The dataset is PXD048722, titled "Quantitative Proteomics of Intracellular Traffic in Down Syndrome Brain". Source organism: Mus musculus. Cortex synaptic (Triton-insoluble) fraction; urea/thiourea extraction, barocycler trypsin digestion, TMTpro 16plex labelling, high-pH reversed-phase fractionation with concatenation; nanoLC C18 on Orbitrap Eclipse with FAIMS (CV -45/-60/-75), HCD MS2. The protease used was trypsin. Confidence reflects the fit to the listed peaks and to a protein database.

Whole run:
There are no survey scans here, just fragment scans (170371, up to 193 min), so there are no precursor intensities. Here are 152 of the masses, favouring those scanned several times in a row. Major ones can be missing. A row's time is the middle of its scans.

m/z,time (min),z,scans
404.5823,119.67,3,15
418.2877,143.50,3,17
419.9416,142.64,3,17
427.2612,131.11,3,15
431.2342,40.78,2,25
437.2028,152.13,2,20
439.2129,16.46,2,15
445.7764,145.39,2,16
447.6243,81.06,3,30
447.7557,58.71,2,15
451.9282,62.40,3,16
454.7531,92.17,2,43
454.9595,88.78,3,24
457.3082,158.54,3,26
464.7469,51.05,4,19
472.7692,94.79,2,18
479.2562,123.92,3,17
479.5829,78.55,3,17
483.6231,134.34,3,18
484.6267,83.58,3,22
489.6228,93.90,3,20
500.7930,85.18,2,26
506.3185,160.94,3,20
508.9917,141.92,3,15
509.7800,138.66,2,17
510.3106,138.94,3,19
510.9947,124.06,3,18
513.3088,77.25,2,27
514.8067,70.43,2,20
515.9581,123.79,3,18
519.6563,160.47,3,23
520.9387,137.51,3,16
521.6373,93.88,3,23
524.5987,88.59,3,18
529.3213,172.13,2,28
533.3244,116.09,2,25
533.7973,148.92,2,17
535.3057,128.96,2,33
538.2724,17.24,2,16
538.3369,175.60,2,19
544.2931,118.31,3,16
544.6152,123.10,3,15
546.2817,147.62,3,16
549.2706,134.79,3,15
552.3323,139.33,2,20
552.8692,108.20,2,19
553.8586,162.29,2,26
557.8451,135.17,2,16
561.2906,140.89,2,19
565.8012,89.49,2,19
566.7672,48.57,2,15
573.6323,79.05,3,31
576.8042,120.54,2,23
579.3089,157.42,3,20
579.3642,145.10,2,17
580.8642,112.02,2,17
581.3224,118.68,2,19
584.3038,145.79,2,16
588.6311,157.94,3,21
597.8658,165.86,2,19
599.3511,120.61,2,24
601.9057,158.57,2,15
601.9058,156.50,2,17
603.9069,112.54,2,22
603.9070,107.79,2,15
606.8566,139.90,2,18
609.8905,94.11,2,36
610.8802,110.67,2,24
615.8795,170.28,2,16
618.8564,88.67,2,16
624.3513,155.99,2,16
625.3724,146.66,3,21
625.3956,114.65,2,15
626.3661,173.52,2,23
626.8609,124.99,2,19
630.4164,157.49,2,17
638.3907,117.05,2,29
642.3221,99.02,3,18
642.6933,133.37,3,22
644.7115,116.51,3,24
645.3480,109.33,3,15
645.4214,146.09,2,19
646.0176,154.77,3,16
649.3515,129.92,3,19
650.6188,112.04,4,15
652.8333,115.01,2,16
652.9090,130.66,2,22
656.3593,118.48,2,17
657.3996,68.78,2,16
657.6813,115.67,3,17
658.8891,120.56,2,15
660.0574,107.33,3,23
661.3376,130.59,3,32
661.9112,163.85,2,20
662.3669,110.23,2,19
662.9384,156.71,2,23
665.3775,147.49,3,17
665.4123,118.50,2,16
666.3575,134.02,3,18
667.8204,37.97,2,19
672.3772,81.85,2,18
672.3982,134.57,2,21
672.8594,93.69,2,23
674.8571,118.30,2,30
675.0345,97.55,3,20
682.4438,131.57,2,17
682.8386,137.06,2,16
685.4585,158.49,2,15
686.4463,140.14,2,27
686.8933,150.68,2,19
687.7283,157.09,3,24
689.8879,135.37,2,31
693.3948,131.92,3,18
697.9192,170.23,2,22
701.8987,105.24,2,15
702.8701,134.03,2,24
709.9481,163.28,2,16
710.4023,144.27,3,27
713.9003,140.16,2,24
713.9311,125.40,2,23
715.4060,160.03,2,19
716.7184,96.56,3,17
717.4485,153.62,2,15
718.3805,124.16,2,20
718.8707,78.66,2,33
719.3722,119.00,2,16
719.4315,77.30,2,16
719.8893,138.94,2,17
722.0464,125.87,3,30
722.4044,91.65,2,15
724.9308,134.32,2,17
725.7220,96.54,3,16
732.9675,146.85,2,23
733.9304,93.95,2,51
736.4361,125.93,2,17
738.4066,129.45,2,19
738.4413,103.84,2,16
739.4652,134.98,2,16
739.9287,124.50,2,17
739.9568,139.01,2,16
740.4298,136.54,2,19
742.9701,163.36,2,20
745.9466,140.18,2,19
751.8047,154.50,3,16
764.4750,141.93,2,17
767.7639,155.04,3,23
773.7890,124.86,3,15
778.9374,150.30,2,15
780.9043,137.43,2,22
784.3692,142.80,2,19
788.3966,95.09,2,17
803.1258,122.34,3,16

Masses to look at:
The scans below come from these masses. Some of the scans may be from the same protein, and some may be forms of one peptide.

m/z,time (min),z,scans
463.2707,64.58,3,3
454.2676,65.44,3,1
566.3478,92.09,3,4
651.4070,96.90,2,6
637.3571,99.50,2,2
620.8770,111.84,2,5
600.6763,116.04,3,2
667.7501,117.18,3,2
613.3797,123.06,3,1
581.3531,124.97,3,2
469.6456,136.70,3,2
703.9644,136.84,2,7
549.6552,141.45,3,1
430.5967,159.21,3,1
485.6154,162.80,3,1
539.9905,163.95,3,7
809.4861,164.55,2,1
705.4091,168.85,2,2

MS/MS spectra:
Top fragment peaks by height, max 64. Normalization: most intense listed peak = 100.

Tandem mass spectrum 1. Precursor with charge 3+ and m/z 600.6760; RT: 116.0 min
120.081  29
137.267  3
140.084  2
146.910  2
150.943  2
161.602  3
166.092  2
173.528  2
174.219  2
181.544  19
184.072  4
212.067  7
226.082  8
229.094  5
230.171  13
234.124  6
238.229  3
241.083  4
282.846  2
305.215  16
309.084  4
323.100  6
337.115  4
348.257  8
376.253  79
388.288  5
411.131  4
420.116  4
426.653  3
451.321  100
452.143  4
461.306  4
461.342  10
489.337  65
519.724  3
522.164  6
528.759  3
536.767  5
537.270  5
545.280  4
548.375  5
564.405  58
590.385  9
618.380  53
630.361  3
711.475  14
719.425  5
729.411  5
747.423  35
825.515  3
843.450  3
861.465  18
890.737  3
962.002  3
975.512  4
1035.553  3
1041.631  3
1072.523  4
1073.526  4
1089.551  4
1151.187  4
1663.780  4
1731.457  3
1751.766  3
Fragment ions:
y(1): 451.321
y(2): 564.405
y(3): 711.475
y(4): 825.515
b(1): 376.253
b(2): 489.337
b(3): 618.380
b(4): 747.423
b(5): 861.465
b(6): 975.512
b(7): 1089.551
b(4)-H2O: 729.411
b(5)-H2O: 843.450
b(7)-NH3: 1072.523
a(1): 348.257
a(2): 461.342
a(3): 590.385
a(4): 719.425
int(NN): 229.094
F immonium: 120.081
intact tag: 305.215
b(7)-NH3 isotope: 1073.526
ID: [TMTpro]-AIEENNNFIK[TMTpro]
Match confidence: 0.99
Lower-ranked matches: nothing close
From: Stathmin-4 (Stmn4, P63042)

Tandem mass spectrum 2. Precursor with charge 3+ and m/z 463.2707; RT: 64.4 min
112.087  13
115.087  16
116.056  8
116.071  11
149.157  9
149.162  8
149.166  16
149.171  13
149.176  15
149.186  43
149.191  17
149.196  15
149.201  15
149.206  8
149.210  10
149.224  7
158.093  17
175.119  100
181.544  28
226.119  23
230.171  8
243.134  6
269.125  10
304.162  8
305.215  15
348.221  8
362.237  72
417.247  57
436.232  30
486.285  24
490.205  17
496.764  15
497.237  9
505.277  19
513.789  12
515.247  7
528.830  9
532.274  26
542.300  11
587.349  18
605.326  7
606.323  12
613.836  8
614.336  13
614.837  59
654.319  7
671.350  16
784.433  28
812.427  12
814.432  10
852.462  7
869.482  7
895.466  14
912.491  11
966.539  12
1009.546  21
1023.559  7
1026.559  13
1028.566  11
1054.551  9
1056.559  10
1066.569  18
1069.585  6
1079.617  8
Fragment ions:
y(1): 175.119
y(2): 304.162
y(3): 417.247
y(4): 532.274
y(8) 2+: 513.789
b(1): 362.237
b(3): 587.349
b(6) 2+: 486.285
y(1)-NH3: 158.093
y(4)-NH3: 515.247
y(5)-NH3: 671.350
y(6)-NH3: 784.433
y(7)-NH3: 912.491
y(8)-NH3: 1009.546
y(8)-NH3 2+: 505.277
int(PQ): 226.119
int(LE): 243.134
R-NH3 immonium: 112.087
intact tag: 305.215
ID: [TMTpro]-GPQIRDLER
Match confidence: 0.99
Lower-ranked matches: nothing close
From: Probable ATP-dependent RNA helicase DDX5 (Ddx5, Q61656) (or a close relative)

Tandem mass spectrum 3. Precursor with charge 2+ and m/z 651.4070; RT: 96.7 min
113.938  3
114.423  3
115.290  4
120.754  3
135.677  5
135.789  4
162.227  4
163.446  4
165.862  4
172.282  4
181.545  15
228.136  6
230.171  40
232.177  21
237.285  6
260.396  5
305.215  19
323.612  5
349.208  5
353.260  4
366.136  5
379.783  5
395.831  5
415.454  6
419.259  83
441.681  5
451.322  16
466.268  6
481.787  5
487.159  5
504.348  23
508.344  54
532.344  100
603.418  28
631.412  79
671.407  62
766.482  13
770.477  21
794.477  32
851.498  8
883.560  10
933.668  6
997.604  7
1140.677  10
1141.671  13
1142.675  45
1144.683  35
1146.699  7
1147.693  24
Fragment ions: none
ID: unassigned

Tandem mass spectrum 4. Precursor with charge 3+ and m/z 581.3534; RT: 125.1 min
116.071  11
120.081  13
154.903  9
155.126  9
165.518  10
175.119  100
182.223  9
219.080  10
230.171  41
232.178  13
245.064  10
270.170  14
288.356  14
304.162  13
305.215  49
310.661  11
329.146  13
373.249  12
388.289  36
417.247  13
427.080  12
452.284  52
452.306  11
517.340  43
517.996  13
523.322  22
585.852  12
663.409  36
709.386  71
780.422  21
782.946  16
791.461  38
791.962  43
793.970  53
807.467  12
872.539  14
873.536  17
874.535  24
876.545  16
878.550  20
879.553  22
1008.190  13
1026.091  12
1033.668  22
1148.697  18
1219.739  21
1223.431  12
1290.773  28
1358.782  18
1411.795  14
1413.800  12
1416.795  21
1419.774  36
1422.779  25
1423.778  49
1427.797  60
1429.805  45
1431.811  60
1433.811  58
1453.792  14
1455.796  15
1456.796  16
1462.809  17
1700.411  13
Fragment ions:
y(1): 175.119
y(2): 304.162
y(3): 417.247
y(6): 1033.668
y(6) 2+: 517.340
y(7): 1148.697
y(8): 1219.739
y(9): 1290.773
b(1): 452.284
b(2): 523.322
b(4): 709.386
b(5): 780.422
b(7) 2+: 663.409
int(AADA): 329.146
F immonium: 120.081
intact tag: 305.215
ID: [TMTpro]-FAADAIK[TMTpro]LER
Match confidence: 0.99
Lower-ranked matches: nothing close
From: Transaldolase (Taldo1, Q93092)

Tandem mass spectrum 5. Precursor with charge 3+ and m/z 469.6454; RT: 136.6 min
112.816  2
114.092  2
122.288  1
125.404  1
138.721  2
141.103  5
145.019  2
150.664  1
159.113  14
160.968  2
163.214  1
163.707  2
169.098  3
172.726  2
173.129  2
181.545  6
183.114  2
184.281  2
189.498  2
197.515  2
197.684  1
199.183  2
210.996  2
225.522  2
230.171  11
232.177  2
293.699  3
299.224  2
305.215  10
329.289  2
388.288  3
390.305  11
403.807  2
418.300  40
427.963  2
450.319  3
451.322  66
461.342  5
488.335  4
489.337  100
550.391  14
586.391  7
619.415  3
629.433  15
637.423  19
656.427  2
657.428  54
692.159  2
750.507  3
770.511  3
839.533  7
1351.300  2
Fragment ions:
y(1): 451.322
y(2): 550.391
y(3): 637.423
y(4): 750.507
b(1): 418.300
b(2): 489.337
b(3): 586.391
b(4): 657.428
b(5): 770.511
y(3)-H2O: 619.415
b(6)-H2O: 839.533
a(1): 390.305
a(2): 461.342
a(4): 629.433
int(AP-CO): 141.103
int(AP): 169.098
intact tag: 305.215
ID: [TMTpro]-LAPALSVK[TMTpro]
Match confidence: 0.99
Lower-ranked matches: nothing close
From: Transaldolase (Taldo1, Q93092)

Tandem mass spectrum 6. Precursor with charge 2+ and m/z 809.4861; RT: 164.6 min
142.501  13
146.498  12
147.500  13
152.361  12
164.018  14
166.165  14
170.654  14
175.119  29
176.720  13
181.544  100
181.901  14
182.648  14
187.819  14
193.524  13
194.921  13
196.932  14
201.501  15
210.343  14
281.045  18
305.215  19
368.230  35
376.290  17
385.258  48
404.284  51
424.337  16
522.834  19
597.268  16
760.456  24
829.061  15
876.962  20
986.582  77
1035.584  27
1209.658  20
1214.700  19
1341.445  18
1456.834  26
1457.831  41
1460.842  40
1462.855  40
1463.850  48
Fragment ions:
y(1): 175.119
y(3): 385.258
y(8): 986.582
y(10): 1214.700
b(1): 404.284
b(4): 760.456
b(6): 1035.584
y(3)-NH3: 368.230
a(1): 376.290
intact tag: 305.215
ID: [TMTpro]-VLDQFQVVPLR
Match confidence: 0.99
Lower-ranked matches: nothing close
From: VPS10 domain-containing receptor SorCS2 (Sorcs2, Q9EPR5)

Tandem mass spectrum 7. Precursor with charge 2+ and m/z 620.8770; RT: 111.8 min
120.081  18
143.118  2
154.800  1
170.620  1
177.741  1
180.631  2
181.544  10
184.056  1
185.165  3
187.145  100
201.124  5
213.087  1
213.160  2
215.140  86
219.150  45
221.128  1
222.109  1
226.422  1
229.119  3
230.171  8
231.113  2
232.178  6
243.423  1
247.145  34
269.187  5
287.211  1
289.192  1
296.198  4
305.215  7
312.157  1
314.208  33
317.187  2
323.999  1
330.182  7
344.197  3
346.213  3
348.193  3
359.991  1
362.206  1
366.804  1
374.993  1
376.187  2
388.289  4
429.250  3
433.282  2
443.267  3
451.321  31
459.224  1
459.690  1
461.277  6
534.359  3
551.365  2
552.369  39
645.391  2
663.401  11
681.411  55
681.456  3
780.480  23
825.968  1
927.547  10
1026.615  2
Fragment ions:
y(1): 451.321
y(2): 552.369
y(3): 681.411
y(4): 780.480
y(5): 927.547
y(6): 1026.615
b(2): 215.140
b(3): 314.208
b(4): 461.277
y(2)-H2O: 534.359
y(3)-H2O: 663.401
b(3)-H2O: 296.198
b(4)-H2O: 443.267
a(2): 187.145
a(4): 433.282
int(LV-CO): 185.165
int(VE-CO): 201.124
int(LV): 213.160
int(VF-CO): 219.150
int(VE): 229.119
int(VF): 247.145
int(VFV): 346.213
int(FVE): 376.187
F immonium: 120.081
intact tag: 305.215
ID: TLVFVETK[TMTpro]
Match confidence: 0.95
Lower-ranked matches: nothing close
From: Probable ATP-dependent RNA helicase DDX5 (Ddx5, Q61656) (or a close relative)

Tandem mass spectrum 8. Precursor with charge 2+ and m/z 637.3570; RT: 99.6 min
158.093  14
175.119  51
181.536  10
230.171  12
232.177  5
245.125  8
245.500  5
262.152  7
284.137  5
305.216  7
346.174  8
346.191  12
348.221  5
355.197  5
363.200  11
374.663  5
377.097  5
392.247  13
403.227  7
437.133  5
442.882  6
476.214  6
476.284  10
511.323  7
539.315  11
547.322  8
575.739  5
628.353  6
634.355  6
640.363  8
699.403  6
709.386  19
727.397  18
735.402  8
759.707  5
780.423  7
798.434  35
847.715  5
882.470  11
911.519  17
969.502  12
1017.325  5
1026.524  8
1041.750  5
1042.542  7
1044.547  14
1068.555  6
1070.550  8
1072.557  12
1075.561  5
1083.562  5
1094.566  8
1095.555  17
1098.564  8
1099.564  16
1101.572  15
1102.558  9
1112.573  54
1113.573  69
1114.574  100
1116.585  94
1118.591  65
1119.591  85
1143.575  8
Fragment ions:
y(1): 175.119
y(2): 262.152
y(3): 363.200
y(4): 476.284
y(5): 547.322
y(6): 634.355
y(7): 735.402
y(8): 882.470
b(1): 392.247
b(2): 539.315
b(3): 640.363
b(4): 727.397
b(5): 798.434
b(6): 911.519
y(1)-NH3: 158.093
y(2)-NH3: 245.125
y(3)-NH3: 346.174
b(4)-H2O: 709.386
b(5)-H2O: 780.423
a(2): 511.323
a(4): 699.403
precursor-H2O 2+: 628.353
intact tag: 305.216
ID: [TMTpro]-SFTSALTSR
Match confidence: 0.99
Lower-ranked matches: nothing close
From: VPS10 domain-containing receptor SorCS2 (Sorcs2, Q9EPR5)

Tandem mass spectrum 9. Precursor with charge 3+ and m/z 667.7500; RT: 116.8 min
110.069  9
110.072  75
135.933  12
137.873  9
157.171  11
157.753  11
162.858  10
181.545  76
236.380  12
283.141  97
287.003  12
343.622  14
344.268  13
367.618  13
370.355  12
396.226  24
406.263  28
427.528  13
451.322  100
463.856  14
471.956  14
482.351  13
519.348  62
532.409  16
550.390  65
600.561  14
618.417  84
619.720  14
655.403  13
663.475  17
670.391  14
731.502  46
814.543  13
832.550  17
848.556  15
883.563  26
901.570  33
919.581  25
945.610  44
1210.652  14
Fragment ions:
y(1): 451.322
y(2): 550.390
y(3): 663.475
y(5): 848.556
y(6): 945.610
b(1): 406.263
b(2): 519.348
b(3): 618.417
b(4): 731.502
b(5): 832.550
b(6): 919.581
b(5)-H2O: 814.543
b(6)-H2O: 901.570
int(PGQ): 283.141
int(PGQI): 396.226
H immonium: 110.072
ID: [TMTpro]-TIVITSHPGQIVK[TMTpro]
Match confidence: 0.99
Lower-ranked matches: nothing close
From: DnaJ homolog subfamily A member 1 (Dnaja1, P63037)

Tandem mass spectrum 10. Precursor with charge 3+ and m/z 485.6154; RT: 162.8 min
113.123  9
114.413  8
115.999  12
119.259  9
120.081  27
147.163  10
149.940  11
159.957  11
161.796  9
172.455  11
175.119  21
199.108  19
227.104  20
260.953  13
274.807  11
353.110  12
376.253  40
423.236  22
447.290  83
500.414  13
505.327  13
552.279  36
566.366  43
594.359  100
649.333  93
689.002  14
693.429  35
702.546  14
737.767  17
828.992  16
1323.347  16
Fragment ions:
y(1): 175.119
y(3): 423.236
y(4): 552.279
y(5): 649.333
b(1): 376.253
b(2): 447.290
b(3): 594.359
b(4): 693.429
a(3): 566.366
int(PE-CO): 199.108
int(PE): 227.104
F immonium: 120.081
ID: [TMTpro]-AAFVLPEFTR
Match confidence: 0.99
Lower-ranked matches: nothing close
From: Spermidine synthase (Srm, Q64674)

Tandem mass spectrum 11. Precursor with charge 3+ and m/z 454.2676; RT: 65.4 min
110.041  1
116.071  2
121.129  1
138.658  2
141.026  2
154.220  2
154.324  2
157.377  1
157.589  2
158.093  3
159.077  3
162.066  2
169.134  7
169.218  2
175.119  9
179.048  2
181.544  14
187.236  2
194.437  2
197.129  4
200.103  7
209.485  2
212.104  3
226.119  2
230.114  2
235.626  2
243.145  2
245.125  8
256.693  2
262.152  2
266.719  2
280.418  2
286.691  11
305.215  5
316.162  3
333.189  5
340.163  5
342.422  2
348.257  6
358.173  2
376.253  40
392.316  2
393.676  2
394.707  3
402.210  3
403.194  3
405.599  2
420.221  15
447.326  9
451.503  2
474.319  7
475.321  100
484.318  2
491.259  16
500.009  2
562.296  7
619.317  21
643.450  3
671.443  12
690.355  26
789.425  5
Fragment ions:
y(1): 175.119
y(2): 262.152
y(3): 333.189
y(4): 420.221
y(5): 491.259
y(6): 562.296
y(7): 619.317
y(8): 690.355
y(9): 789.425
b(1): 376.253
b(2): 475.321
b(4): 671.443
y(1)-NH3: 158.093
y(2)-NH3: 245.125
y(3)-NH3: 316.162
y(4)-H2O: 402.210
y(4)-NH3: 403.194
a(1): 348.257
a(2): 447.326
a(4): 643.450
int(AS): 159.077
int(VP-CO): 169.134
int(VP): 197.129
int(AGA): 200.103
int(AAS-H2O): 212.104
int(AAS): 230.114
intact tag: 305.215
ID: [TMTpro]-AVPVAGAASASR
Match confidence: 0.99
Lower-ranked matches: nothing close
From: VPS10 domain-containing receptor SorCS2 (Sorcs2, Q9EPR5)

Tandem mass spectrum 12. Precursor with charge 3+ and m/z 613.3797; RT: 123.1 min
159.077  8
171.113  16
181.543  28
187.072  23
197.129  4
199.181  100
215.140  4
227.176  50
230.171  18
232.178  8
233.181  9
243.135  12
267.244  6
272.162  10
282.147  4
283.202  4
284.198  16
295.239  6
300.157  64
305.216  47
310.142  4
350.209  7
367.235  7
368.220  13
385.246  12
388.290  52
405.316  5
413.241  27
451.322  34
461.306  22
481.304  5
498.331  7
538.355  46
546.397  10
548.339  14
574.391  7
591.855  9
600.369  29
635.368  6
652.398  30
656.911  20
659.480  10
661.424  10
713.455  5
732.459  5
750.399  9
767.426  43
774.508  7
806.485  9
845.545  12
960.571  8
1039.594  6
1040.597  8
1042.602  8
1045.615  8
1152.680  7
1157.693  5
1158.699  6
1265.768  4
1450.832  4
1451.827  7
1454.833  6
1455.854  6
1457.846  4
Fragment ions:
y(1): 451.322
y(2): 538.355
y(3): 652.398
y(4): 767.426
y(5) 2+: 600.369
y(6) 2+: 656.911
y(7) 2+: 713.455
y(9) 2+: 806.485
b(2): 227.176
b(3): 284.198
b(4): 413.241
y(3)-NH3: 635.368
y(4)-NH3: 750.399
y(5)-NH3 2+: 591.855
a(2): 199.181
a(4): 385.246
int(GE-CO): 159.077
int(LG): 171.113
int(GE): 187.072
int(EL-CO): 215.140
int(EL): 243.135
int(LGE-H2O): 282.147
int(LGE): 300.157
int(LK[TMTpro]): 546.397
int(K[TMTpro]D): 548.339
int(LLK[TMTpro]): 659.480
int(LK[TMTpro]D): 661.424
int(LLK[TMTpro]D): 774.508
intact tag: 305.216
ID: LLGELLK[TMTpro]DNSK[TMTpro]
Match confidence: 0.99
Lower-ranked matches: nothing close
From: Transaldolase (Taldo1, Q93092)

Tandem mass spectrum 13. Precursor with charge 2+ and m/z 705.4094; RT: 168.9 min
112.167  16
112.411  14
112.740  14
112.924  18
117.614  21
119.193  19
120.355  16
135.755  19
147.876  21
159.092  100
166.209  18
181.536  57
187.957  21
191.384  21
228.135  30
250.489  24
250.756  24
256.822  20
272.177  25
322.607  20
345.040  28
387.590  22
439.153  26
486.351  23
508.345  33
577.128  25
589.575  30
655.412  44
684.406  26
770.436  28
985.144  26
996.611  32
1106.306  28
Fragment ions: none
ID: unassigned

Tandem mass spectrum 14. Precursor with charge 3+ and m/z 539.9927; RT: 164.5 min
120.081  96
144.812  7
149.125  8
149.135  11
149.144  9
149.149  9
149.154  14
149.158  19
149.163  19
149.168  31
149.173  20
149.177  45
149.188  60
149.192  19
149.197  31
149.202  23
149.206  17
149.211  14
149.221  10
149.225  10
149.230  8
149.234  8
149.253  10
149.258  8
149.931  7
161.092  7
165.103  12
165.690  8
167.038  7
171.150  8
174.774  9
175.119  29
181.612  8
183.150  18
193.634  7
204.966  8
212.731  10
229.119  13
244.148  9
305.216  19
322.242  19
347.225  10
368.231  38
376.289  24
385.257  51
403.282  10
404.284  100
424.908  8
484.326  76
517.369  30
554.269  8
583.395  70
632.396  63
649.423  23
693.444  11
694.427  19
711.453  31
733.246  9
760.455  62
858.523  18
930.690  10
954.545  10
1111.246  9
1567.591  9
The same neutral mass as scan 6, at another charge and at about the same time. The peaks in common include scan 6's b(1), b(4), y(1) and y(3).
Fragment ions:
y(1): 175.119
y(3): 385.257
y(4): 484.326
y(5): 583.395
y(6): 711.453
y(7): 858.523
b(1): 404.284
b(2): 517.369
b(3): 632.396
b(4): 760.455
y(3)-NH3: 368.231
y(6)-NH3: 694.427
a(1): 376.289
int(LD): 229.119
F immonium: 120.081
intact tag: 305.216
ID: [TMTpro]-VLDQFQVVPLR
Match confidence: 0.99
Lower-ranked matches: nothing close
From: VPS10 domain-containing receptor SorCS2 (Sorcs2, Q9EPR5)

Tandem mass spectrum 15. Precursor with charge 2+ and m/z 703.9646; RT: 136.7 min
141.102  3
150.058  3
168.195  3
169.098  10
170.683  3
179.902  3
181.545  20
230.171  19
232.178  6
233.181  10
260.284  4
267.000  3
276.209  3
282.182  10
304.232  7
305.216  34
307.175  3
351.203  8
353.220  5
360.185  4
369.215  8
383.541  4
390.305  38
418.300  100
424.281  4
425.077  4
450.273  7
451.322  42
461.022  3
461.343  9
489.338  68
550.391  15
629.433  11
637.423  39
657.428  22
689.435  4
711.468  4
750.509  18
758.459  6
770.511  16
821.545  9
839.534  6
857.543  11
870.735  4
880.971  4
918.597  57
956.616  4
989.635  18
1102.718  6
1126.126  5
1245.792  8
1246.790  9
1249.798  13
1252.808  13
The same neutral mass as scan 5, in a different charge state and at about the same time. The peaks in common include scan 5's b(1), b(2), b(4), b(5), y(1), y(2), y(3) and y(4).
Fragment ions:
y(1): 451.322
y(2): 550.391
y(3): 637.423
y(4): 750.509
y(5): 821.545
y(6): 918.597
y(7): 989.635
b(1): 418.300
b(2): 489.338
b(4): 657.428
b(5): 770.511
b(6): 857.543
b(7): 956.616
b(6)-H2O: 839.534
a(1): 390.305
a(2): 461.343
a(4): 629.433
int(AP-CO): 141.102
int(AP): 169.098
int(PAL): 282.182
int(APAL): 353.220
int(PALS): 369.215
intact tag: 305.216
ID: [TMTpro]-LAPALSVK[TMTpro]
Match confidence: 0.99
Lower-ranked matches: nothing close
From: Transaldolase (Taldo1, Q93092)

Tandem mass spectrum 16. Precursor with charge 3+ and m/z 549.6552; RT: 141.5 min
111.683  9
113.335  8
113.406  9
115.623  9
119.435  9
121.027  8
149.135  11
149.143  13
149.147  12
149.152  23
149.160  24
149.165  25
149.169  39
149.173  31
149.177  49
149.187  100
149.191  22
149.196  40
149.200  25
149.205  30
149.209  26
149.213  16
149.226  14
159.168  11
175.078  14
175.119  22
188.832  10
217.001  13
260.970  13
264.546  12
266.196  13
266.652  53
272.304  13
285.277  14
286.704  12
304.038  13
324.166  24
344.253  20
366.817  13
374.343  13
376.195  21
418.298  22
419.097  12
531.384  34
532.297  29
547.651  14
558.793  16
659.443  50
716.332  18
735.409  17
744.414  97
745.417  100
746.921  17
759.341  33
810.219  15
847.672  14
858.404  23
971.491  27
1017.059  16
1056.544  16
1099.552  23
Fragment ions:
y(1): 175.119
y(4): 376.195
y(5): 532.297
y(5) 2+: 266.652
y(6) 2+: 324.166
y(10) 2+: 558.793
b(1): 418.298
b(2): 531.384
b(3): 659.443
y(7)-NH3: 759.341
y(8)-NH3: 858.404
y(9)-NH3: 971.491
y(10)-NH3: 1099.552
ID: [TMTpro]-LLQLVEDRGSGR
Match confidence: 0.99
Lower-ranked matches: nothing close
From: Probable ATP-dependent RNA helicase DDX5 (Ddx5, Q61656)

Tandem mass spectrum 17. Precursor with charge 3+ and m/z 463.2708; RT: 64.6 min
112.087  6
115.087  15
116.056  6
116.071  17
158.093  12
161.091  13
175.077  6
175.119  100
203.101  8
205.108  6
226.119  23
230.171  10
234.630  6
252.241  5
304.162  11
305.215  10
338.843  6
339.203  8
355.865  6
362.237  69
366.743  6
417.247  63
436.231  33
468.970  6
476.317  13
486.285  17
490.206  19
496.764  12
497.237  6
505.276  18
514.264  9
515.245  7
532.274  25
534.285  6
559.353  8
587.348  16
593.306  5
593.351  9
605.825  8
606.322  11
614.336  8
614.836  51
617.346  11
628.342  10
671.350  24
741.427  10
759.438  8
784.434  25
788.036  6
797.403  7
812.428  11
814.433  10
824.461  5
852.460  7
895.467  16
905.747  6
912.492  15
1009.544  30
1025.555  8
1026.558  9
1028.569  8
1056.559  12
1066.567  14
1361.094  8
Same precursor as scan 2 and at about the same time. Shared peaks include scan 2's b(1), b(3), b(6) 2+, y(1), y(2), y(3) and y(4).
Fragment ions:
y(1): 175.119
y(2): 304.162
y(3): 417.247
y(4): 532.274
b(1): 362.237
b(3): 587.348
b(6) 2+: 486.285
y(1)-NH3: 158.093
y(4)-H2O: 514.264
y(4)-NH3: 515.245
y(5)-NH3: 671.350
y(6)-NH3: 784.434
y(7)-NH3: 912.492
y(8)-NH3: 1009.544
y(8)-NH3 2+: 505.276
a(3): 559.353
int(PQ): 226.119
int(PQI): 339.203
R-NH3 immonium: 112.087
intact tag: 305.215
ID: [TMTpro]-GPQIRDLER
Match confidence: 0.99
Lower-ranked matches: nothing close
From: Probable ATP-dependent RNA helicase DDX5 (Ddx5, Q61656) (or a close relative)

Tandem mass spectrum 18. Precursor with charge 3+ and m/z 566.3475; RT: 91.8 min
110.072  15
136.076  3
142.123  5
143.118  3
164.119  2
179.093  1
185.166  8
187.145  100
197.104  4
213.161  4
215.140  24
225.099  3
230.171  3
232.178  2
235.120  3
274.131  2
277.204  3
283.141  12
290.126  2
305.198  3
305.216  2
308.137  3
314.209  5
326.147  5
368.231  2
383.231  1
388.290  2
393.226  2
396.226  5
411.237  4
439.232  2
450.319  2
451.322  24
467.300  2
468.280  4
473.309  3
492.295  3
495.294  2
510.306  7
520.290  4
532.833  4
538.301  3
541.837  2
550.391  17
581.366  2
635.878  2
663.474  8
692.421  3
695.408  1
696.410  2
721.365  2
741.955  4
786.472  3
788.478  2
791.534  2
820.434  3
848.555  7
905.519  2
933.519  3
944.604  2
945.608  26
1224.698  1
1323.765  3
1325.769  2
Relative to scan 9, this peptide measures about 304.21 Da lighter. Recurring here: that scan's y(1), y(2), y(3), y(5) and y(6). Shifted by that mass: that scan's b(2) to 215.140, b(3) to 314.209.
Fragment ions:
y(1): 451.322
y(2): 550.391
y(3): 663.474
y(4): 791.534
y(5): 848.555
y(6): 945.608
y(6) 2+: 473.309
y(7) 2+: 541.837
y(9) 2+: 635.878
y(10) 2+: 692.421
y(11) 2+: 741.955
b(2): 215.140
b(3): 314.209
a(2): 187.145
int(IV-CO): 185.166
int(SH-CO): 197.104
int(IV): 213.161
int(SH): 225.099
int(HP): 235.120
int(PGQ): 283.141
int(TSH-H2O): 308.137
int(TSH): 326.147
int(PGQI): 396.226
int(ITSH): 439.232
int(PGQIV): 495.294
H immonium: 110.072
intact tag: 305.216
ID: TIVITSHPGQIVK[TMTpro]
Match confidence: 0.99
Lower-ranked matches: nothing close
From: DnaJ homolog subfamily A member 1 (Dnaja1, P63037)

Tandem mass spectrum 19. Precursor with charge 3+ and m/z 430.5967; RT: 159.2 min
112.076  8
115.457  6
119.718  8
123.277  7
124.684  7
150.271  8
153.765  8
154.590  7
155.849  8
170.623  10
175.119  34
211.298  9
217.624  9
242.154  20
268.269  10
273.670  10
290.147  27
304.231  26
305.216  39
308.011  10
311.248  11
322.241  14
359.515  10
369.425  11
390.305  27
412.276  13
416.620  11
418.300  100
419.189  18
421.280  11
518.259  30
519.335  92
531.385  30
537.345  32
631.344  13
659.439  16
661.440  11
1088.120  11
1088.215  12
Relative to scan 16, the neutral mass is about 357.18 Da lighter. Recurring here: scan 16's b(1), b(2), b(3) and y(1).
Fragment ions:
y(1): 175.119
y(2): 290.147
y(3): 419.189
y(4): 518.259
y(5): 631.344
b(1): 418.300
b(2): 531.385
b(3): 659.439
a(1): 390.305
intact tag: 305.216
ID: [TMTpro]-LLQLVEDR
Match confidence: 0.99
Lower-ranked matches: nothing close
From: Probable ATP-dependent RNA helicase DDX5 (Ddx5, Q61656)

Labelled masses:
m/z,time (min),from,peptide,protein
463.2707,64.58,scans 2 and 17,[TMTpro]-GPQIRDLER,Ddx5 (or a close relative)
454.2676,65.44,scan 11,[TMTpro]-AVPVAGAASASR,Sorcs2
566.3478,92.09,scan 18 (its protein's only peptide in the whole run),TIVITSHPGQIVK[TMTpro],Dnaja1 (rests on one peptide)
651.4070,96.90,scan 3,unlabelled,-
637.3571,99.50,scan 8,[TMTpro]-SFTSALTSR,Sorcs2
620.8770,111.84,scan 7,TLVFVETK[TMTpro],Ddx5 (or a close relative)
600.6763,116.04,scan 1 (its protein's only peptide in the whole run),[TMTpro]-AIEENNNFIK[TMTpro],Stmn4 (rests on one peptide)
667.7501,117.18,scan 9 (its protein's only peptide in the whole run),[TMTpro]-TIVITSHPGQIVK[TMTpro],Dnaja1 (rests on one peptide)
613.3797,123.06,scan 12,LLGELLK[TMTpro]DNSK[TMTpro],Taldo1
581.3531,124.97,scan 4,[TMTpro]-FAADAIK[TMTpro]LER,Taldo1
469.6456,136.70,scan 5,[TMTpro]-LAPALSVK[TMTpro],Taldo1
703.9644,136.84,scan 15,[TMTpro]-LAPALSVK[TMTpro],Taldo1
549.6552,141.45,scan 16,[TMTpro]-LLQLVEDRGSGR,Ddx5
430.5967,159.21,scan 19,[TMTpro]-LLQLVEDR,Ddx5
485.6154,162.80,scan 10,[TMTpro]-AAFVLPEFTR,Srm
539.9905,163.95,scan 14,[TMTpro]-VLDQFQVVPLR,Sorcs2
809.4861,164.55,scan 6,[TMTpro]-VLDQFQVVPLR,Sorcs2
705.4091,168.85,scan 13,unlabelled,-

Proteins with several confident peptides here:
- Scans 2, 7, 16, 17 and 19: 4 peptides of Probable ATP-dependent RNA helicase DDX5 (Ddx5, Q61656). These scans cover residues 208-216, 344-351 and 471-482 of its 614 residues. 2 of the peptides could also come from a close relative.
- Scans 4, 5, 12 and 15: 3 peptides of Transaldolase (Taldo1, Q93092). These scans cover residues 259-277 and 315-324 of its 337 residues.
- Scans 6, 8, 11 and 14: 3 peptides of VPS10 domain-containing receptor SorCS2 (Sorcs2, Q9EPR5). These scans cover residues 118-129, 689-697 and 955-965 of its 1159 residues.